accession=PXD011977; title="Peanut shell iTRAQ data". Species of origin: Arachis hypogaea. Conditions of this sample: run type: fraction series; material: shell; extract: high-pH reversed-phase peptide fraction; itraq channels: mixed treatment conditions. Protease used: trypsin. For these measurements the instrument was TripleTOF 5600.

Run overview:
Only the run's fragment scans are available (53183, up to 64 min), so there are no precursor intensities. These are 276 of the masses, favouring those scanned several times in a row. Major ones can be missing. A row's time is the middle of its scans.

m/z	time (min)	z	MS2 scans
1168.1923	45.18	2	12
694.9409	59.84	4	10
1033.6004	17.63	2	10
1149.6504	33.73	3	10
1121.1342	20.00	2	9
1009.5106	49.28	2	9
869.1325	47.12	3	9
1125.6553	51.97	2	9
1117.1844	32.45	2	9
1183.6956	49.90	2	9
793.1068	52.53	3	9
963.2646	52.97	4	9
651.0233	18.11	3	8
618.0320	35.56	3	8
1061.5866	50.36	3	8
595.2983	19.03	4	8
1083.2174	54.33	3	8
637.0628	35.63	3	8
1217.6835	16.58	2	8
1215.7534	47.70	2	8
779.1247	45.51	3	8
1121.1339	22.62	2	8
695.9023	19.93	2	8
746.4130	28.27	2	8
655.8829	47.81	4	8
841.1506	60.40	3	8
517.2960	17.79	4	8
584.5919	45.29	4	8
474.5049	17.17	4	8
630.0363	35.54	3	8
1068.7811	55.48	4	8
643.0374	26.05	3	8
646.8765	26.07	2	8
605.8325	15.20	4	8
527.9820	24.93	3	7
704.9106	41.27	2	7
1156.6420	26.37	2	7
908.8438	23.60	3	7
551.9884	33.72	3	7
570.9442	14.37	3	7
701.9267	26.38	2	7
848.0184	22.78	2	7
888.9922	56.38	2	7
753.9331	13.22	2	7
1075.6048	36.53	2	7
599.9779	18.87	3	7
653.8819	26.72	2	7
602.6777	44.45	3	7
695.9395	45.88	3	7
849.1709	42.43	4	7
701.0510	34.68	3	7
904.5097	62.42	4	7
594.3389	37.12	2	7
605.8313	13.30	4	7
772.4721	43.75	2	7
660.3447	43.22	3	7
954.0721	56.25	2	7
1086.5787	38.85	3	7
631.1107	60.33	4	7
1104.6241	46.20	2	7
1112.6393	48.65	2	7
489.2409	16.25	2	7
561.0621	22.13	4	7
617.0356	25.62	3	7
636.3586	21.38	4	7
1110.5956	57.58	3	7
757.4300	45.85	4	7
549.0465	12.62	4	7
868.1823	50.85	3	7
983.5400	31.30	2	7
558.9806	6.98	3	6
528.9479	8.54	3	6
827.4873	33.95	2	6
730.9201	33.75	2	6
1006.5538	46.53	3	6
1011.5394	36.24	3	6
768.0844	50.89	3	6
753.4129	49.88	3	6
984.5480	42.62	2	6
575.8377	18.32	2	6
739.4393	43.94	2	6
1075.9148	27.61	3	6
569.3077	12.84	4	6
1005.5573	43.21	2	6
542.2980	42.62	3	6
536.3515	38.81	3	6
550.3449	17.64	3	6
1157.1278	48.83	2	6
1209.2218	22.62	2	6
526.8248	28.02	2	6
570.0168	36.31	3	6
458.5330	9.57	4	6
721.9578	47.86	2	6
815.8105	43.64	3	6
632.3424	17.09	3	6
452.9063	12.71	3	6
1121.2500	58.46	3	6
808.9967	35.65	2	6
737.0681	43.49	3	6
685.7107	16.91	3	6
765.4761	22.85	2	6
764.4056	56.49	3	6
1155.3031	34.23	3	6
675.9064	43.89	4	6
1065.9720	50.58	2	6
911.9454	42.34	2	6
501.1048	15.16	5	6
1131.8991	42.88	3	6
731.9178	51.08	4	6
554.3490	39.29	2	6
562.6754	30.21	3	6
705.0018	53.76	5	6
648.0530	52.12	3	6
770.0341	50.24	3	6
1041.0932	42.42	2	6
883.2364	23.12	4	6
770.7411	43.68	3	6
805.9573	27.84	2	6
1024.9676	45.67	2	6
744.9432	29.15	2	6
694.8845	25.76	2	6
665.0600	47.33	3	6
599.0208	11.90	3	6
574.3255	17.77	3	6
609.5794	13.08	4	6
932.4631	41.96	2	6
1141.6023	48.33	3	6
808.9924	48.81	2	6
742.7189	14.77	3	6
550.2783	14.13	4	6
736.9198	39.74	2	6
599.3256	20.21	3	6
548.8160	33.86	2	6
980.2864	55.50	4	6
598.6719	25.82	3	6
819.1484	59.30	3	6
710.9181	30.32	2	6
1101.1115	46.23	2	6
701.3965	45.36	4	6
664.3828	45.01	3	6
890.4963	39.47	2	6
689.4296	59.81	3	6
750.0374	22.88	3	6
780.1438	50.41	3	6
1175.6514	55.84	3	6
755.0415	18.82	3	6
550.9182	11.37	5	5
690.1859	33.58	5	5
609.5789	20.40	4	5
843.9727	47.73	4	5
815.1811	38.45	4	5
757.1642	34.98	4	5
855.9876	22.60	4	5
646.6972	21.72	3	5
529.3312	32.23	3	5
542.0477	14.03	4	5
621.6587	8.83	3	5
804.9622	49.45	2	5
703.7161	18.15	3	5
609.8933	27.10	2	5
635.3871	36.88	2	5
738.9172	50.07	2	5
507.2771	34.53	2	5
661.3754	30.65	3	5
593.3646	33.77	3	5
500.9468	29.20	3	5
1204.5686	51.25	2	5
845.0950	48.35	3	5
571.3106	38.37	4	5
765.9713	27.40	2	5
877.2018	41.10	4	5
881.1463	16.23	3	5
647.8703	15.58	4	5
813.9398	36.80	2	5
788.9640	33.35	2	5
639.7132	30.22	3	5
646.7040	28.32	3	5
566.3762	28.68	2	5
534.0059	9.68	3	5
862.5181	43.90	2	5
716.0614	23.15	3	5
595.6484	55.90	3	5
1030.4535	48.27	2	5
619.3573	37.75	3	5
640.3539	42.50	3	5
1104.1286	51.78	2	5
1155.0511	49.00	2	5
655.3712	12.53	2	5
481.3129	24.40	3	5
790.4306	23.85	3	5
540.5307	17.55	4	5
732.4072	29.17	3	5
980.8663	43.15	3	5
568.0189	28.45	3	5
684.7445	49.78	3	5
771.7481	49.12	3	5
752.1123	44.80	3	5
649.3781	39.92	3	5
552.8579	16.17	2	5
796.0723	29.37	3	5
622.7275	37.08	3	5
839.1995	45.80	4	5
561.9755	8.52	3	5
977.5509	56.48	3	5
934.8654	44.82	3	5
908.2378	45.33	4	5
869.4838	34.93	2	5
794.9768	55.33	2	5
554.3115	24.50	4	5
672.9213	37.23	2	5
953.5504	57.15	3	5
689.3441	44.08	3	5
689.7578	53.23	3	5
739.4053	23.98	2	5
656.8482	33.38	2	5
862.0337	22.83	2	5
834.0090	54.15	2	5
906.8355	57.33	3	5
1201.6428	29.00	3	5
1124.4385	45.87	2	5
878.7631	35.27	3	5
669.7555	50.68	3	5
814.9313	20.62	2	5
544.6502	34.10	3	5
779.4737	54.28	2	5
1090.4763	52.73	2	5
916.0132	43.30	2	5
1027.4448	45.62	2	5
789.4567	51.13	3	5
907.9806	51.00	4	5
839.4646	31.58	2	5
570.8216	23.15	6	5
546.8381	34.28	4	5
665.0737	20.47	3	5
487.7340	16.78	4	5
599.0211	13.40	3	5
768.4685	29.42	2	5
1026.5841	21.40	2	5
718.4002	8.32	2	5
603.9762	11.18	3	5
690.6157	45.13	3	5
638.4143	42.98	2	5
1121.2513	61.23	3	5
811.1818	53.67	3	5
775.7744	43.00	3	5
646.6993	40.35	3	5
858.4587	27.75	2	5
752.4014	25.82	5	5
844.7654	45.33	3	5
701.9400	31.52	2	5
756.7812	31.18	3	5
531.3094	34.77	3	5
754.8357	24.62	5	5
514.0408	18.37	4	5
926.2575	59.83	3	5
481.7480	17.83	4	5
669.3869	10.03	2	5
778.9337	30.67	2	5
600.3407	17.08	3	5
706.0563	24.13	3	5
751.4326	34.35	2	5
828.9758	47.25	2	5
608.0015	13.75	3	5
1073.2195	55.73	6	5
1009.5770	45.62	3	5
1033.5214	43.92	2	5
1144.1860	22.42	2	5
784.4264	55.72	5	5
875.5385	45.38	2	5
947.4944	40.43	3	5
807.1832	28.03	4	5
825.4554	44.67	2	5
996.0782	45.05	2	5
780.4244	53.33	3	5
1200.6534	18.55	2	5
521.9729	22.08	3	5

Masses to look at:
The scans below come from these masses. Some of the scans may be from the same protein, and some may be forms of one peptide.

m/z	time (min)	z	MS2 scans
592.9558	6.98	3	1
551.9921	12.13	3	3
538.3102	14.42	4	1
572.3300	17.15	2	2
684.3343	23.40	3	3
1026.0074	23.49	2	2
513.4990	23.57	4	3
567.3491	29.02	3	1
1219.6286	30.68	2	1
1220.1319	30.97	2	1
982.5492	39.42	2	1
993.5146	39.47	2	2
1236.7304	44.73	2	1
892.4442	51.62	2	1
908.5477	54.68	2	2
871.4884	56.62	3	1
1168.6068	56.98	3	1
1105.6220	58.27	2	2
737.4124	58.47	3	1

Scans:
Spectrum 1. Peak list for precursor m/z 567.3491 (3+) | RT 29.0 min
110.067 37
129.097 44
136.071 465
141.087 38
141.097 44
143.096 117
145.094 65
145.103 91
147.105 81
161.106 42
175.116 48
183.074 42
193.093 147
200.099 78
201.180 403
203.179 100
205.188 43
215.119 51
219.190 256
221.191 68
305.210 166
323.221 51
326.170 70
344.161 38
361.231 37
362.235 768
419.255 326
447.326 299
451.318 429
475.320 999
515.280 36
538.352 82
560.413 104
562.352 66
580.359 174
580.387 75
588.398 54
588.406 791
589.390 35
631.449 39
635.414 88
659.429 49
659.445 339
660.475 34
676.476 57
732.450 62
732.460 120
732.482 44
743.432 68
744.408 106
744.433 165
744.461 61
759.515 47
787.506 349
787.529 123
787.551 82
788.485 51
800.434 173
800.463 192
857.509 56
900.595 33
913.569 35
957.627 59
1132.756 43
Match: (+304.21)-GILAQLGYEK(+304.21) 0.99
Source protein: glutamate synthase (ferredoxin) (Ahy_B06g080360, A0A444YHX7)
Interpreted peaks: [(475.320, "b(2)"), (588.406, "b(3)"), (362.235, "b(1)"), (451.318, "y(1)"), (787.506, "b(5)"), (659.445, "b(4)"), (447.326, "a(2)"), (580.359, "y(2)"), (800.434, "y(4)"), (560.413, "a(3)"), (743.432, "y(3)"), (562.352, "y(2)-H2O"), (957.627, "b(7)"), (631.449, "a(4)"), (900.595, "b(6)")]

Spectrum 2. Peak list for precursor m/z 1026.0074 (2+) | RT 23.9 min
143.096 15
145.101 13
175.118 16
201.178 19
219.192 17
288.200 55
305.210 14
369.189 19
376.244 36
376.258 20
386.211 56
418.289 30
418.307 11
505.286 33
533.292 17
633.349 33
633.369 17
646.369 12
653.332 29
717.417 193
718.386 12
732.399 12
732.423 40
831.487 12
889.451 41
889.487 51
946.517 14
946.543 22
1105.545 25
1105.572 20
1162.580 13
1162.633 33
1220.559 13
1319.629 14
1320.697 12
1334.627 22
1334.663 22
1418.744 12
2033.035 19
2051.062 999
Match: (+304.21)-IMGEQEQYDSYDIR 0.90
Source protein: Conglutin (Q647G9)
Interpreted peaks: [(386.211, "y(3)-NH3"), (288.200, "y(2)"), (418.289, "b(1)"), (653.332, "y(5)"), (175.118, "y(1)")]

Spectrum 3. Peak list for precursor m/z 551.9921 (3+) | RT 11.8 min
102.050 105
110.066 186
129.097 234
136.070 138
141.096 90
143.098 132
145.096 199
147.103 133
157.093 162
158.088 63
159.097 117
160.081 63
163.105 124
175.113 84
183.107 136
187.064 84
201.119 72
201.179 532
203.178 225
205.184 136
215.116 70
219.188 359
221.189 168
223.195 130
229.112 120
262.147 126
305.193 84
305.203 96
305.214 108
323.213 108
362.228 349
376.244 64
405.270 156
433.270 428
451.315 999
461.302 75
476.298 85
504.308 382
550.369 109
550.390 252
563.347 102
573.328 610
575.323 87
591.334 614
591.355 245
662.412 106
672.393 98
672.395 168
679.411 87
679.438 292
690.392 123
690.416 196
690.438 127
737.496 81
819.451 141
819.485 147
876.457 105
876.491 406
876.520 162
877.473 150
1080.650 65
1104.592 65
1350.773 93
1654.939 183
Match: (+304.21)-GAASVEGVEVK(+304.21) 0.99
Source protein: NAD(P)H dehydrogenase (quinone) (Ahy_B08g093021, A0A444Y536)
Interpreted peaks: [(451.315, "y(1)"), (591.334, "b(4)"), (573.328, "b(4)-H2O"), (433.270, "b(2)"), (504.308, "b(3)"), (362.228, "b(1)"), (679.438, "y(3)"), (550.390, "y(2)"), (690.416, "b(5)"), (672.395, "b(5)-H2O"), (405.270, "a(2)"), (819.451, "b(6)"), (305.214, "whole tag"), (662.412, "y(3)-NH3"), (876.457, "b(7)"), (563.347, "a(4)"), (1104.592, "b(9)")]

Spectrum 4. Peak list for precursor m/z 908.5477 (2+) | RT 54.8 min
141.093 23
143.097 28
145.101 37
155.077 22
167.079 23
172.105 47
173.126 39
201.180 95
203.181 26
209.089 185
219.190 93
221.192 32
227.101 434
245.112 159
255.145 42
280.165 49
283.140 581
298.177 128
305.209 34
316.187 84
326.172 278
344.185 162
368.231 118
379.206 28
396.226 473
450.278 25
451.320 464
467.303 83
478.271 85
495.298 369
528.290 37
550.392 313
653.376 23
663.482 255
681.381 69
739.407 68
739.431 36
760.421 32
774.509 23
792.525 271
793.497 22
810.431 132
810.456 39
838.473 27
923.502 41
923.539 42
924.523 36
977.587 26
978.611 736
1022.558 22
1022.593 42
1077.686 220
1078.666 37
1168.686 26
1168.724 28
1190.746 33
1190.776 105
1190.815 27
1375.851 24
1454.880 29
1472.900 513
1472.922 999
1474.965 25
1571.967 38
Match: (+42.01)-TTVPGQLVWEIVK(+304.21) 0.99
Source protein: Ribosomal eL28/Mak16 domain-containing protein (Ahy_A07g036178, A0A445CFG7)
Interpreted peaks: [(978.611, "y(5)"), (1472.900, "y(10)"), (396.226, "int. PGQL"), (451.320, "y(1)"), (227.101, "b(2)-H2O"), (495.298, "int. PGQLV"), (550.392, "y(2)"), (326.172, "b(3)-H2O"), (792.525, "y(4)"), (663.482, "y(3)"), (1077.686, "y(6)"), (344.185, "b(3)"), (245.112, "b(2)"), (316.187, "a(3)"), (681.381, "int. PGQLVW"), (739.407, "b(7)"), (1571.967, "y(11)"), (528.290, "int. LVWE"), (1190.746, "y(7)"), (1454.880, "y(10)-H2O"), (838.473, "b(8)"), (1375.851, "y(9)"), (774.509, "y(4)-H2O")]

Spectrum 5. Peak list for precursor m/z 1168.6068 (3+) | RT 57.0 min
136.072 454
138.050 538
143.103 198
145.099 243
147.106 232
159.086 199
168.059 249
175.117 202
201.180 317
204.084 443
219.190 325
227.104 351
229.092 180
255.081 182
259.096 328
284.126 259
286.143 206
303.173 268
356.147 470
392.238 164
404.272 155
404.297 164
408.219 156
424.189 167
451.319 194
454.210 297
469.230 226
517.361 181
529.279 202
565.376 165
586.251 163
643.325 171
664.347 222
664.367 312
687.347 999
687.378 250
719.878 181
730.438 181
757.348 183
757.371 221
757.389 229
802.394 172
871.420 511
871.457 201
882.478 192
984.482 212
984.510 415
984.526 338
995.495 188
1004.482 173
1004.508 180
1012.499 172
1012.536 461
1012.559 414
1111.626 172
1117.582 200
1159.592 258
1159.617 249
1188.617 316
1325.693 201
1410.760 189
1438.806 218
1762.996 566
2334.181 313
Match: (+304.21)-SSYDNLLNNIFYQPEEIFPIDGTPEQR 0.90
Source protein: Nucleoside phosphorylase domain-containing protein (Ahy_A10g048179, A0A445B4I7)
Interpreted peaks: [(687.347, "y(6)"), (871.420, "b(5)"), (303.173, "y(2)"), (1159.592, "y(10)"), (757.371, "b(4)"), (984.482, "b(6)"), (175.117, "y(1)"), (529.279, "y(4)"), (995.495, "y(9)-NH3"), (1012.499, "y(9)"), (392.238, "b(1)")]

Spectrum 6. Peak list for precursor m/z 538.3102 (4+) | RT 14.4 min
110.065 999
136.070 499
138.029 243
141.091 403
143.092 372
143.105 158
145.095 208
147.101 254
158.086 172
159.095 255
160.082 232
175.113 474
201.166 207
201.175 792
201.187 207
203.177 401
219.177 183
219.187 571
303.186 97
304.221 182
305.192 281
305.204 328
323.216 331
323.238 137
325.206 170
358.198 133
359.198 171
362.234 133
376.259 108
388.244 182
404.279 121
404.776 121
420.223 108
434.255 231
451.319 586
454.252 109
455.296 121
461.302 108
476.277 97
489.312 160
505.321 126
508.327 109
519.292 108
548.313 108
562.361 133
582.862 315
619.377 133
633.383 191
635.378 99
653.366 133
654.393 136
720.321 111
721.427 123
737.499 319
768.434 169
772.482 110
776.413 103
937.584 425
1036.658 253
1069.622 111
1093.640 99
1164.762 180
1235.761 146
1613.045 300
Match: (+304.21)-K(+304.21)AEVQAFDDSK(+304.21) 0.99
Source protein: Fe2OG dioxygenase domain-containing protein (Ahy_A05g022030, A0A445CZE5)
Interpreted peaks: [(451.319, "y(1)"), (937.584, "b(3)"), (737.499, "b(1)"), (582.862, "b(5)^2"), (1036.658, "b(4)"), (1235.761, "b(6)"), (653.366, "y(3)"), (404.776, "b(2)^2"), (635.378, "y(3)-H2O")]

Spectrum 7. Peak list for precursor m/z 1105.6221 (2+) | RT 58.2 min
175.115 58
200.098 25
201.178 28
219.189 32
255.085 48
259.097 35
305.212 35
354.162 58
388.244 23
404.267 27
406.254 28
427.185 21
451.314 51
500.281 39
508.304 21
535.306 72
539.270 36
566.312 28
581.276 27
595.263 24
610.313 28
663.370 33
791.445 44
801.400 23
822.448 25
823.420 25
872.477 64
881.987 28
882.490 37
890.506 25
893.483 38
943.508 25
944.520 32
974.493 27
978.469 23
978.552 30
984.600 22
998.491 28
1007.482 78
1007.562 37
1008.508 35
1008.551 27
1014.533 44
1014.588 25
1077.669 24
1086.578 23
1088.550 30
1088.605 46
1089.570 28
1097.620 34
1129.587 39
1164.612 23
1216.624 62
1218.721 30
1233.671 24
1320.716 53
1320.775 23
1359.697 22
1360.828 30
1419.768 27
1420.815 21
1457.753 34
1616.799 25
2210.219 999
Match: (+304.21)-TEQQVSQLVAQLFQMR 0.90
Source protein: signal-recognition-particle GTPase (Ahy_A06g028200, A0A445CQI5)
Interpreted peaks: [(535.306, "b(2)"), (872.477, "b(5)-H2O"), (1320.716, "y(11)"), (1088.605, "y(9)-NH3"), (893.483, "y(7)"), (305.212, "whole tag"), (663.370, "b(3)"), (1088.550, "b(7)-NH3"), (406.254, "b(1)"), (581.276, "y(4)"), (1419.768, "y(12)"), (822.448, "y(6)"), (890.506, "b(5)"), (1233.671, "y(10)")]

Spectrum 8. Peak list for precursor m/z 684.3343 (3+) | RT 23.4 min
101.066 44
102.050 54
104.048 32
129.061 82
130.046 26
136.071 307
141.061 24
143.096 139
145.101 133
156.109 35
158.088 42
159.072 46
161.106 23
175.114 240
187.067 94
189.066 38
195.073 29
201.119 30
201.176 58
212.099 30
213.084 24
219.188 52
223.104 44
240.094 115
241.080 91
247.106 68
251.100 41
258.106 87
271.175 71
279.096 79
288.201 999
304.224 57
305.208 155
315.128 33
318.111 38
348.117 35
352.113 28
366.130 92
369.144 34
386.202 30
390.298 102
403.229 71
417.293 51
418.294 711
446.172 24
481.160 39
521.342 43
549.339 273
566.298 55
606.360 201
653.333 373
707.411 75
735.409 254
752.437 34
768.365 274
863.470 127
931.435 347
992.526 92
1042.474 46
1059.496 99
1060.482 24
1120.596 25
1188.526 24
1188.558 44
The same neutral mass as scan 2, at another charge and at about the same time. Shared peaks include that scan's b(1), y(2) and y(5).
Match: (+304.21)-IMGEQEQYDSYDIR 0.99
Source protein: Conglutin (Q647G9)
Interpreted peaks: [(288.201, "y(2)"), (418.294, "b(1)"), (653.333, "y(5)"), (931.435, "y(7)"), (768.365, "y(6)"), (549.339, "b(2)"), (735.409, "b(4)"), (606.360, "b(3)"), (863.470, "b(5)"), (390.298, "a(1)"), (1059.496, "y(8)"), (992.526, "b(6)"), (366.130, "int. YDS"), (707.411, "a(4)"), (271.175, "y(2)-NH3"), (403.229, "y(3)"), (566.298, "y(4)"), (1042.474, "y(8)-NH3"), (521.342, "a(2)"), (481.160, "int. DSYD"), (386.202, "y(3)-NH3"), (446.172, "int. MGEQ"), (1188.526, "y(9)")]

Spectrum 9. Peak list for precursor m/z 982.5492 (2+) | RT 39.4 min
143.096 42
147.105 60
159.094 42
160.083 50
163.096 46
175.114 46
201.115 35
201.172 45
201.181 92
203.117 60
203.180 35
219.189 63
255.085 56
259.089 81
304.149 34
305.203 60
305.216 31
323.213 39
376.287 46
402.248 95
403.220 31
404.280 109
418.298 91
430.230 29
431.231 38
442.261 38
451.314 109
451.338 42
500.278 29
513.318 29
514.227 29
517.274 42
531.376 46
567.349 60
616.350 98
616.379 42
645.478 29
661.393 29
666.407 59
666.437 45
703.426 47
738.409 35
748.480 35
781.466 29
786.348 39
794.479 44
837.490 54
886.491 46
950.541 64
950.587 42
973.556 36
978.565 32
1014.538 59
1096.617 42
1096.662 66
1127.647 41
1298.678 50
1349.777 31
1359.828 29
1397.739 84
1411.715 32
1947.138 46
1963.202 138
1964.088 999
Match: (+304.21)-VYVGNLPWDVDNIR 0.99
Source protein: RRM domain-containing protein (Ahy_B01g054087, A0A445AT93)
Interpreted peaks: [(404.280, "b(1)"), (616.350, "y(5)"), (402.248, "y(3)"), (1397.739, "y(12)"), (567.349, "b(2)"), (666.407, "b(3)"), (837.490, "b(5)"), (1298.678, "y(11)"), (376.287, "a(1)"), (159.094, "immonium W"), (517.274, "y(4)"), (305.216, "whole tag")]

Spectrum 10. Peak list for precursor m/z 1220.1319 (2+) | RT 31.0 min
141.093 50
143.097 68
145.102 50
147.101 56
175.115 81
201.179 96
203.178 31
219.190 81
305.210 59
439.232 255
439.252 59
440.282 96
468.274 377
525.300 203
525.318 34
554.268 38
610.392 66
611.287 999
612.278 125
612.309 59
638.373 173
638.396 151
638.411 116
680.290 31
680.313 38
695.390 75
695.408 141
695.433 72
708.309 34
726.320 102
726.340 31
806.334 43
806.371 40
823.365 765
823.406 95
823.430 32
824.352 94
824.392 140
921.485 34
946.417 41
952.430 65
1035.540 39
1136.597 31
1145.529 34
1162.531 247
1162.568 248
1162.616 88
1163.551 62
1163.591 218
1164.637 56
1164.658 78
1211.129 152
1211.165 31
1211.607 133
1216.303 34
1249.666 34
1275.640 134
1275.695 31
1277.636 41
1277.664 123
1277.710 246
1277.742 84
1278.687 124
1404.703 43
Match: (+304.21)-YGLGPENELPLEPN(+0.98)GDYTR 0.99
Source protein: Nucleoside phosphorylase domain-containing protein (Ahy_A10g048179, A0A445B4I7)
Interpreted peaks: [(611.287, "y(5)"), (823.365, "y(7)"), (468.274, "b(1)"), (439.232, "y(3)"), (1162.531, "y(10)"), (525.300, "b(2)"), (638.373, "b(3)"), (695.408, "b(4)"), (824.392, "y(14)^2"), (1275.640, "y(11)"), (1211.607, "prec-NH3^2"), (1277.664, "b(9)"), (726.320, "y(6)"), (440.282, "a(1)"), (610.392, "a(3)"), (806.334, "y(7)-NH3"), (1035.540, "b(7)"), (554.268, "y(4)"), (708.309, "y(6)-H2O"), (921.485, "b(6)"), (1145.529, "y(10)-NH3")]

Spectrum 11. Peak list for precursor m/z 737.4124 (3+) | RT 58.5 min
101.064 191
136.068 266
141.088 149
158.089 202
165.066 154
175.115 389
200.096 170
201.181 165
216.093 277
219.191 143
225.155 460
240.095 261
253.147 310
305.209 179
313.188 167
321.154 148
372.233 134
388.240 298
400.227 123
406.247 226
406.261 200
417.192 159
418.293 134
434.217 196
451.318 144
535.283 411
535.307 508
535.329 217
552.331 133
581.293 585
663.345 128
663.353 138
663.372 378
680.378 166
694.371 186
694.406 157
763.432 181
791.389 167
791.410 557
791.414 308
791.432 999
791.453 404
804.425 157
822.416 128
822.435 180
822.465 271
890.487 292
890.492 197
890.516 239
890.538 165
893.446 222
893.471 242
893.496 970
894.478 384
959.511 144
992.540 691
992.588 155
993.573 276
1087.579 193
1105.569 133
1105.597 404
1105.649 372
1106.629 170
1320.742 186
Same neutral mass as scan 7, in a different charge state and at about the same time. The peaks in common include scan 7's b(1), b(2), b(3), b(5), y(6) and y(7).
Match: (+304.21)-TEQQVSQLVAQLFQMR 0.99
Source protein: signal-recognition-particle GTPase (Ahy_A06g028200, A0A445CQI5)
Interpreted peaks: [(992.540, "y(8)"), (581.293, "y(4)"), (535.307, "b(2)"), (1105.597, "y(9)"), (791.414, "b(4)"), (890.487, "b(5)"), (893.471, "y(7)"), (406.261, "b(1)"), (434.217, "y(3)"), (1087.579, "b(7)-H2O"), (694.371, "y(5)"), (822.435, "y(6)"), (313.188, "int. AQL"), (417.192, "y(3)-NH3"), (959.511, "b(6)-H2O"), (663.353, "b(3)"), (1105.569, "b(7)")]

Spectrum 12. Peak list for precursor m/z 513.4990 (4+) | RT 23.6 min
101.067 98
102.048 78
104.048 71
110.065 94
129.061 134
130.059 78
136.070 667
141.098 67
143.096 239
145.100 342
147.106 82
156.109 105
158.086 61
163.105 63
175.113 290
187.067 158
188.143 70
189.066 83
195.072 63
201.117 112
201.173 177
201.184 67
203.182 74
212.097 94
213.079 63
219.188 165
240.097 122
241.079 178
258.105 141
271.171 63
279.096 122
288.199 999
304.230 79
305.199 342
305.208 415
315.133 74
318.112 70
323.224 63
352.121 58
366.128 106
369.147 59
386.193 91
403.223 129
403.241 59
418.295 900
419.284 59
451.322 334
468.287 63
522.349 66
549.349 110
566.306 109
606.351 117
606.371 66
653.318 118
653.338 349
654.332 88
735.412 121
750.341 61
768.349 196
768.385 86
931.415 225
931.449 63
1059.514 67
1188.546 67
The same neutral mass as scan 8, at another charge and at about the same time. Recurring here: scan 8's b(1), b(3), b(4), y(2), y(3), y(5), y(6) and y(7).
Match: (+304.21)-IMGEQEQYDSYDIR 0.99
Source protein: Conglutin (Q647G9)
Interpreted peaks: [(288.199, "y(2)"), (418.295, "b(1)"), (305.208, "whole tag"), (931.415, "y(7)"), (768.349, "y(6)"), (403.223, "y(3)"), (735.412, "b(4)"), (653.318, "y(5)"), (606.351, "b(3)"), (366.128, "int. YDS"), (386.193, "y(3)-NH3"), (318.112, "int. MGE"), (271.171, "y(2)-NH3"), (750.341, "y(6)-H2O")]

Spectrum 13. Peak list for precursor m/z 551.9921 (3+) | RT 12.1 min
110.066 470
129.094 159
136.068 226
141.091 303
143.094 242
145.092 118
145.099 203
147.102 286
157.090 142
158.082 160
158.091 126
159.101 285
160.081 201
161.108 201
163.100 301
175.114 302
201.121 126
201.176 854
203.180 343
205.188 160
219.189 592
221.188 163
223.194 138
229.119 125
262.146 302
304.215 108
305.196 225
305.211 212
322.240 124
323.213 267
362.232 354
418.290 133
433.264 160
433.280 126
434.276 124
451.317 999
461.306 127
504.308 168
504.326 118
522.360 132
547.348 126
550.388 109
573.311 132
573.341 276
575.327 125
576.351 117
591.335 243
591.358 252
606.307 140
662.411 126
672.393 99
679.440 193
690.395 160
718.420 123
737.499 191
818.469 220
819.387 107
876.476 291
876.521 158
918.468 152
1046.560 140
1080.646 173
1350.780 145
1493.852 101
Same precursor as scan 3 and at about the same time. The peaks in common include scan 3's b(1), b(2), b(3), b(4), b(7), y(1), y(2) and y(3).
Match: (+304.21)-GAASVEGVEVK(+304.21) 0.99
Source protein: NAD(P)H dehydrogenase (quinone) (Ahy_B08g093021, A0A444Y536)
Interpreted peaks: [(451.317, "y(1)"), (362.232, "b(1)"), (876.476, "b(7)"), (573.341, "b(4)-H2O"), (591.335, "b(4)"), (305.211, "whole tag"), (679.440, "y(3)"), (504.308, "b(3)"), (433.264, "b(2)"), (690.395, "b(5)"), (662.411, "y(3)-NH3"), (550.388, "y(2)"), (672.393, "b(5)-H2O")]

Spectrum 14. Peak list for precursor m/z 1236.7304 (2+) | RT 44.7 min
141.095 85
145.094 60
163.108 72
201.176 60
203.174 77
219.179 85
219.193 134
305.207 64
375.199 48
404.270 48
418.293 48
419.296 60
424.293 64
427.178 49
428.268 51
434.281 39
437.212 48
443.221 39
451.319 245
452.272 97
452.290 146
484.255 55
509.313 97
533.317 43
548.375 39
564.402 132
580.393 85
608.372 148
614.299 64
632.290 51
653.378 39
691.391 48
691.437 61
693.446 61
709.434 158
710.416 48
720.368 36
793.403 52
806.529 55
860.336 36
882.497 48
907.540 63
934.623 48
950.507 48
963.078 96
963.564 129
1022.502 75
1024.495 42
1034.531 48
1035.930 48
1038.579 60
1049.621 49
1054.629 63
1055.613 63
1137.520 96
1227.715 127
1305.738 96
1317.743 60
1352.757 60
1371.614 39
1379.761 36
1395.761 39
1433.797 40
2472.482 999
Match: (+304.21)-FGVTPTFLANADQLEIK(+304.21) 0.99
Source protein: glutamate synthase (ferredoxin) (Ahy_B06g080360, A0A444YHX7)
Interpreted peaks: [(451.319, "y(1)"), (608.372, "b(3)"), (452.290, "b(1)"), (564.402, "y(2)"), (1227.715, "prec-H2O^2"), (509.313, "b(2)"), (1305.738, "y(9)"), (424.293, "a(1)"), (693.446, "y(3)"), (1352.757, "b(10)"), (806.529, "y(4)"), (1049.621, "y(6)"), (882.497, "y(13)^2"), (653.378, "y(9)^2")]

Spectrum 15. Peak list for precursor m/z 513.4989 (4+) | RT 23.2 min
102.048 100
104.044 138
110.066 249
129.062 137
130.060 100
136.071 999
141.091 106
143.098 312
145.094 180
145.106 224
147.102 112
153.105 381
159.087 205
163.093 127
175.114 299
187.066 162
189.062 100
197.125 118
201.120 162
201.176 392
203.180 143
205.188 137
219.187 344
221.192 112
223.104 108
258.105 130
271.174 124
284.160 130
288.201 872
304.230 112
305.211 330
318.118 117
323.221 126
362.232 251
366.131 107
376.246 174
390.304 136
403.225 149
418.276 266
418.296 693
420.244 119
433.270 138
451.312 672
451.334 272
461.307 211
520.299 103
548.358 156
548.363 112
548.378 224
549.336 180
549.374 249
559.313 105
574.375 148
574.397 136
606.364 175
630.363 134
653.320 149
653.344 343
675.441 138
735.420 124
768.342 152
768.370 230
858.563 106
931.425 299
The same precursor as scan 12 and at about the same time. Recurring here: that scan's b(1), b(3), y(2), y(3), y(5), y(6) and y(7).
Match: (+304.21)-IMGEQEQYDSYDIR 0.99
Source protein: Conglutin (Q647G9)
Interpreted peaks: [(288.201, "y(2)"), (418.296, "b(1)"), (305.211, "whole tag"), (931.425, "y(7)"), (549.336, "b(2)"), (606.364, "b(3)"), (768.342, "y(6)"), (653.320, "y(5)"), (403.225, "y(3)"), (390.304, "a(1)"), (271.174, "y(2)-NH3")]

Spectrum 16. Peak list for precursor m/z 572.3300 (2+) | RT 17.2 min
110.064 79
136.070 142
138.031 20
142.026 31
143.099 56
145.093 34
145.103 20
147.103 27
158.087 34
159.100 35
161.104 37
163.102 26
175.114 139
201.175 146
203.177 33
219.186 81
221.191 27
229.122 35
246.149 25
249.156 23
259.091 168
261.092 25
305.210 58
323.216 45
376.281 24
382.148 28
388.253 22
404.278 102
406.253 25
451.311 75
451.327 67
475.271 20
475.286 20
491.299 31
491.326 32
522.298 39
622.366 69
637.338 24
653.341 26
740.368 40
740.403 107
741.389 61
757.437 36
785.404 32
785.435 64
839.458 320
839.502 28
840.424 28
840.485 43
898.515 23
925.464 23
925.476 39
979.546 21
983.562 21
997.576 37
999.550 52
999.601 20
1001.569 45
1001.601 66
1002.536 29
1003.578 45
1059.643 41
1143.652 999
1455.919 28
Match: (+304.21)-VSMYIAR 0.90
Source protein: glutamate synthase (ferredoxin) (Ahy_B06g080360, A0A444YHX7)
Interpreted peaks: [(175.114, "y(1)"), (404.278, "b(1)"), (305.210, "whole tag"), (740.368, "y(6)"), (522.298, "y(4)"), (785.404, "b(4)"), (653.341, "y(5)"), (376.281, "a(1)"), (898.515, "b(5)")]

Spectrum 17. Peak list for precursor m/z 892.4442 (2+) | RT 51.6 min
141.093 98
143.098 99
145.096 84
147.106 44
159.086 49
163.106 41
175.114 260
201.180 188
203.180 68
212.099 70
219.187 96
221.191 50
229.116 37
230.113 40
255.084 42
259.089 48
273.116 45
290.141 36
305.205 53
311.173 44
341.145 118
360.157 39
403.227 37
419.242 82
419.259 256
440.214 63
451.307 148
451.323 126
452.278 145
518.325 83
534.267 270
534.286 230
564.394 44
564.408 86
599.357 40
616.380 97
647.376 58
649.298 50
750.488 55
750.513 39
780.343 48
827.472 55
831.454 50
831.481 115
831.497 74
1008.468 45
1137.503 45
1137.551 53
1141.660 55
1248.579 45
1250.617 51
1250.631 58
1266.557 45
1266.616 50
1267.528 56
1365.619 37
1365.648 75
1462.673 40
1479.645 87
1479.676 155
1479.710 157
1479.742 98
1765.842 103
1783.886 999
Match: (+304.21)-NVEEDIMDMIDR 0.99
Source protein: Tubulin gamma chain (Ahy_A03g014776, A0A445A3R0)
Interpreted peaks: [(534.267, "y(4)"), (419.259, "b(1)"), (518.325, "b(2)"), (647.376, "b(3)"), (1250.617, "b(8)"), (649.298, "y(5)"), (780.343, "y(6)"), (1008.468, "y(8)"), (1266.557, "y(10)"), (273.116, "y(2)-NH3"), (1137.503, "y(9)"), (1365.619, "y(11)"), (403.227, "y(3)"), (290.141, "y(2)")]

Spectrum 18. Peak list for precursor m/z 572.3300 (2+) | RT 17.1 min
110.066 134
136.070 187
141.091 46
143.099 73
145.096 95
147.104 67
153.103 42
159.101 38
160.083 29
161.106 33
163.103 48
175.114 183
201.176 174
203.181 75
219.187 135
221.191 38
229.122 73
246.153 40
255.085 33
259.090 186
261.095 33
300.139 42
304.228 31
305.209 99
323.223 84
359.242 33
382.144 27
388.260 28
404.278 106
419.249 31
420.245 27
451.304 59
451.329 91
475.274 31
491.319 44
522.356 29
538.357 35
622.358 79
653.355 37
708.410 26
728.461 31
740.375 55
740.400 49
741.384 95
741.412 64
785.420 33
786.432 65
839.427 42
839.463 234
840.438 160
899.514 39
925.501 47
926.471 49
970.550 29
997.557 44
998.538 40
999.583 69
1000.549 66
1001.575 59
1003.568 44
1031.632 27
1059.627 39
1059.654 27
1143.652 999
The same precursor as scan 16 and at about the same time. Shared peaks include scan 16's b(1), b(4), y(5) and y(6).
Match: (+304.21)-VSMYIAR 0.90
Source protein: glutamate synthase (ferredoxin) (Ahy_B06g080360, A0A444YHX7)
Interpreted peaks: [(1143.652, "prec"), (404.278, "b(1)"), (622.358, "b(3)"), (740.375, "y(6)"), (491.319, "b(2)"), (246.153, "y(2)"), (653.355, "y(5)"), (785.420, "b(4)"), (359.242, "y(3)")]

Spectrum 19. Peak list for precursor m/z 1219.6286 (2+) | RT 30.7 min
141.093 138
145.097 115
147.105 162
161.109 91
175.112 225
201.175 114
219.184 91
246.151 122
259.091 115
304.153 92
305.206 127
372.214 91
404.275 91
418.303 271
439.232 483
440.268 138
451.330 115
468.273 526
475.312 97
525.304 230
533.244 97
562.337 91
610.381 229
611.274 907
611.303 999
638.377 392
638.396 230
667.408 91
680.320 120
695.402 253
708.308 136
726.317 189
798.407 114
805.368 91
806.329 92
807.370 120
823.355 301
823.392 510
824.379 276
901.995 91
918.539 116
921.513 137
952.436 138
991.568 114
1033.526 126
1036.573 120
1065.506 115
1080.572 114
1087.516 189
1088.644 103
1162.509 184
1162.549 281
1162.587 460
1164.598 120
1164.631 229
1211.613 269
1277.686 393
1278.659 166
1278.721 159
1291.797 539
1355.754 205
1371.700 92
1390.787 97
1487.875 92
Against scan 10, this peptide measures about 1.01 Da lighter. Recurring here: that scan's b(1), b(2), b(3), b(4), b(9), y(3) and y(5).
Match: (+304.21)-YGLGPENELPLEPNGDYTR 0.99
Source protein: Nucleoside phosphorylase domain-containing protein (Ahy_A10g048179, A0A445B4I7)
Interpreted peaks: [(611.274, "y(5)"), (468.273, "b(1)"), (439.232, "y(3)"), (1277.686, "b(9)"), (638.377, "b(3)"), (695.402, "b(4)"), (525.304, "b(2)"), (610.381, "a(3)"), (921.513, "b(6)"), (708.308, "y(6)-NH3"), (1164.598, "b(8)"), (667.408, "a(4)")]

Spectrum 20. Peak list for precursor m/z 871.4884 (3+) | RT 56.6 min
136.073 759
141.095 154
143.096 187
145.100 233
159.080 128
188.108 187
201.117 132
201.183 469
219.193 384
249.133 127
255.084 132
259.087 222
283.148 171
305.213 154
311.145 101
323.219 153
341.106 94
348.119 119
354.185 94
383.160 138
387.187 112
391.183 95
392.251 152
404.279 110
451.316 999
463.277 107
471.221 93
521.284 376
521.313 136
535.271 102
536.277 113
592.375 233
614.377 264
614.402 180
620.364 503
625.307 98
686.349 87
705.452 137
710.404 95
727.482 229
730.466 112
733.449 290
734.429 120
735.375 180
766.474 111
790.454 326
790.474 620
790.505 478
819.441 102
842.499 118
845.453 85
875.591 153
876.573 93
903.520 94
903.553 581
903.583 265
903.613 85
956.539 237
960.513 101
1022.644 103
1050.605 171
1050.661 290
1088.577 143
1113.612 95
Match: (+304.21)-SEVLGLFYSDLQNDLYK(+304.21) 0.99
Source protein: glutamate synthase (ferredoxin) (Ahy_B06g080360, A0A444YHX7)
Interpreted peaks: [(451.316, "y(1)"), (136.073, "immonium Y"), (903.553, "b(6)"), (620.364, "b(3)"), (521.284, "b(2)"), (790.454, "b(5)"), (733.449, "b(4)"), (614.377, "y(2)"), (956.539, "y(5)"), (1050.605, "b(7)"), (305.213, "whole tag"), (392.251, "b(1)"), (705.452, "a(4)"), (842.499, "y(4)"), (471.221, "int. DLQN")]

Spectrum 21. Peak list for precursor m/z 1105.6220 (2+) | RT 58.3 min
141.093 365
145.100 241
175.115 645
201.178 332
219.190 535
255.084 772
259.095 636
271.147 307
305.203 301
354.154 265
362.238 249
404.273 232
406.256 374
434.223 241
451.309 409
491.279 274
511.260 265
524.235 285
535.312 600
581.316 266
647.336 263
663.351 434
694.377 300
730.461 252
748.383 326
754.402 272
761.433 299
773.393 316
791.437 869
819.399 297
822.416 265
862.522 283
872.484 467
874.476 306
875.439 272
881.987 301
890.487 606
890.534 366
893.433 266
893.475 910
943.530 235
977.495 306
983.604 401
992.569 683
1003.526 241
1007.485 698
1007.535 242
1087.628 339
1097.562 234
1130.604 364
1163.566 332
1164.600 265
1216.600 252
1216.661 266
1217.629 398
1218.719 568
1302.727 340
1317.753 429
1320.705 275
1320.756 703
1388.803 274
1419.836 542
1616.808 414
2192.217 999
The same precursor as scan 7 and at about the same time. The peaks in common include scan 7's b(1), b(2), b(5), y(7) and y(11).
Match: (+304.21)-TEQQVSQLVAQLFQMR 0.99
Source protein: signal-recognition-particle GTPase (Ahy_A06g028200, A0A445CQI5)
Interpreted peaks: [(893.475, "y(7)"), (890.487, "b(5)"), (535.312, "b(2)"), (872.484, "b(5)-H2O"), (663.351, "b(3)"), (1317.753, "b(9)"), (406.256, "b(1)"), (694.377, "y(5)"), (1320.705, "y(11)"), (1216.661, "y(10)-NH3"), (822.416, "y(6)"), (434.223, "y(3)")]

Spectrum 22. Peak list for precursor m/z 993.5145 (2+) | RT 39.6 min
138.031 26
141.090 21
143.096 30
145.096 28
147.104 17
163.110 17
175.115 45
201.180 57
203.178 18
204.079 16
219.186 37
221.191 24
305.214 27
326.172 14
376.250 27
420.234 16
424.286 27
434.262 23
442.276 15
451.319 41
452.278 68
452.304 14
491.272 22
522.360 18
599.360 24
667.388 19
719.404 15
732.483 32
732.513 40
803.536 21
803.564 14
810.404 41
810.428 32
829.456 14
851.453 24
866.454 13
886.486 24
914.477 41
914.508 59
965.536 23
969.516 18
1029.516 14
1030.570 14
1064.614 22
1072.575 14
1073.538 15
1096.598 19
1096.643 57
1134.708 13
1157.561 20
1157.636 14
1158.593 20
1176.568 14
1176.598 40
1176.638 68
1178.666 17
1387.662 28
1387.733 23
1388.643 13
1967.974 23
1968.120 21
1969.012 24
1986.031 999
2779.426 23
Match: (+304.21)-FFTEQDYNTFITR 0.90
Source protein: Uncharacterized protein (Ahy_A08g037904, A0A445BSA2)
Interpreted peaks: [(452.278, "b(1)"), (175.115, "y(1)"), (914.477, "y(7)"), (1387.662, "y(11)"), (305.214, "whole tag"), (424.286, "a(1)"), (599.360, "b(2)"), (1157.561, "y(9)"), (829.456, "b(4)"), (1029.516, "y(8)")]

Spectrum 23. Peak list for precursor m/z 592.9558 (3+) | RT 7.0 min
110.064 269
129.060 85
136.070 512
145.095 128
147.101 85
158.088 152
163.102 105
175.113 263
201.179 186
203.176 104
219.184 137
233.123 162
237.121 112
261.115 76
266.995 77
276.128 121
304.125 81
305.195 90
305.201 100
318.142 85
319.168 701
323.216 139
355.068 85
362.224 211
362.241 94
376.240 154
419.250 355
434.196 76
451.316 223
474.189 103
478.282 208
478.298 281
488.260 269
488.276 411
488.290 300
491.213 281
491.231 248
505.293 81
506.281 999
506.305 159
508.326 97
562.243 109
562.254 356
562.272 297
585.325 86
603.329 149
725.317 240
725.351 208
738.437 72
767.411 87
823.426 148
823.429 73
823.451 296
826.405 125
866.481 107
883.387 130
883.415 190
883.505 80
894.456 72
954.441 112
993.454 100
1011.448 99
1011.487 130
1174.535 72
Match: (+304.21)-GGSPYGAGTYAGDGSR 0.99
Source protein: NAD(P)H dehydrogenase (quinone) (Ahy_B08g093021, A0A444Y536)
Interpreted peaks: [(506.281, "b(3)"), (319.168, "y(3)"), (488.276, "b(3)-H2O"), (562.254, "y(6)"), (419.250, "b(2)"), (478.298, "a(3)"), (491.213, "y(5)"), (725.317, "y(7)"), (158.088, "y(1)-NH3"), (603.329, "b(4)"), (823.426, "b(6)"), (883.387, "y(9)"), (954.441, "y(10)"), (474.189, "y(5)-NH3"), (993.454, "y(11)-H2O"), (1011.448, "y(11)"), (585.325, "b(4)-H2O"), (318.142, "int. PYG"), (434.196, "y(4)"), (894.456, "b(7)"), (1174.535, "y(12)")]

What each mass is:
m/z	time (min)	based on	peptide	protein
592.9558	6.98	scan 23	(+304.21)-GGSPYGAGTYAGDGSR	NAD(P)H dehydrogenase (quinone) (A0A444Y536)
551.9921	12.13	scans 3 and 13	(+304.21)-GAASVEGVEVK(+304.21)	NAD(P)H dehydrogenase (quinone) (A0A444Y536)
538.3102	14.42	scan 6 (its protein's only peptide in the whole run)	(+304.21)-K(+304.21)AEVQAFDDSK(+304.21)	Fe2OG dioxygenase domain-containing protein (A0A445CZE5) (rests on one peptide)
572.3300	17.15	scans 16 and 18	(+304.21)-VSMYIAR	glutamate synthase (ferredoxin) (A0A444YHX7)
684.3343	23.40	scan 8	(+304.21)-IMGEQEQYDSYDIR	Conglutin (Q647G9)
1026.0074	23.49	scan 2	(+304.21)-IMGEQEQYDSYDIR	Conglutin (Q647G9)
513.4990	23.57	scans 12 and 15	(+304.21)-IMGEQEQYDSYDIR	Conglutin (Q647G9)
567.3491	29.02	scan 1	(+304.21)-GILAQLGYEK(+304.21)	glutamate synthase (ferredoxin) (A0A444YHX7)
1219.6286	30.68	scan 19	(+304.21)-YGLGPENELPLEPNGDYTR	Nucleoside phosphorylase domain-containing protein (A0A445B4I7)
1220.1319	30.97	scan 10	(+304.21)-YGLGPENELPLEPN(+0.98)GDYTR	Nucleoside phosphorylase domain-containing protein (A0A445B4I7)
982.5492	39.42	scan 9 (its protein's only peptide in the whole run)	(+304.21)-VYVGNLPWDVDNIR	RRM domain-containing protein (A0A445AT93) (rests on one peptide)
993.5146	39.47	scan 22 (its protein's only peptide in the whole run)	(+304.21)-FFTEQDYNTFITR	Uncharacterized protein (A0A445BSA2) (rests on one peptide)
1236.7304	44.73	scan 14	(+304.21)-FGVTPTFLANADQLEIK(+304.21)	glutamate synthase (ferredoxin) (A0A444YHX7)
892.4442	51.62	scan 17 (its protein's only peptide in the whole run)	(+304.21)-NVEEDIMDMIDR	Tubulin gamma chain (A0A445A3R0) (rests on one peptide)
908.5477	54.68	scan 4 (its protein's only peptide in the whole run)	(+42.01)-TTVPGQLVWEIVK(+304.21)	Ribosomal eL28/Mak16 domain-containing protein (A0A445CFG7) (rests on one peptide)
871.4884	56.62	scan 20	(+304.21)-SEVLGLFYSDLQNDLYK(+304.21)	glutamate synthase (ferredoxin) (A0A444YHX7)
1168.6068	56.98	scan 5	(+304.21)-SSYDNLLNNIFYQPEEIFPIDGTPEQR	Nucleoside phosphorylase domain-containing protein (A0A445B4I7)
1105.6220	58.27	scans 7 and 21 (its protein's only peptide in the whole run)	(+304.21)-TEQQVSQLVAQLFQMR	signal-recognition-particle GTPase (A0A445CQI5) (rests on one peptide)
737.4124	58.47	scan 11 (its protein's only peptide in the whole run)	(+304.21)-TEQQVSQLVAQLFQMR	signal-recognition-particle GTPase (A0A445CQI5) (rests on one peptide)

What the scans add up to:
- Scans 1, 14, 16, 18 and 20: 4 peptides of glutamate synthase (ferredoxin) (Ahy_B06g080360, A0A444YHX7). These scans cover residues 294-310, 1087-1103, 1121-1127 and 1320-1329 of its 1661 residues.
- Scans 3, 13 and 23: 2 peptides of NAD(P)H dehydrogenase (quinone) (Ahy_B08g093021, A0A444Y536). These scans cover residues 15-25 and 161-176 of its 206 residues.
- Scans 5, 10 and 19: 2 peptides of Nucleoside phosphorylase domain-containing protein (Ahy_A10g048179, A0A445B4I7). These scans cover residues 153-171 and 189-215 of its 365 residues.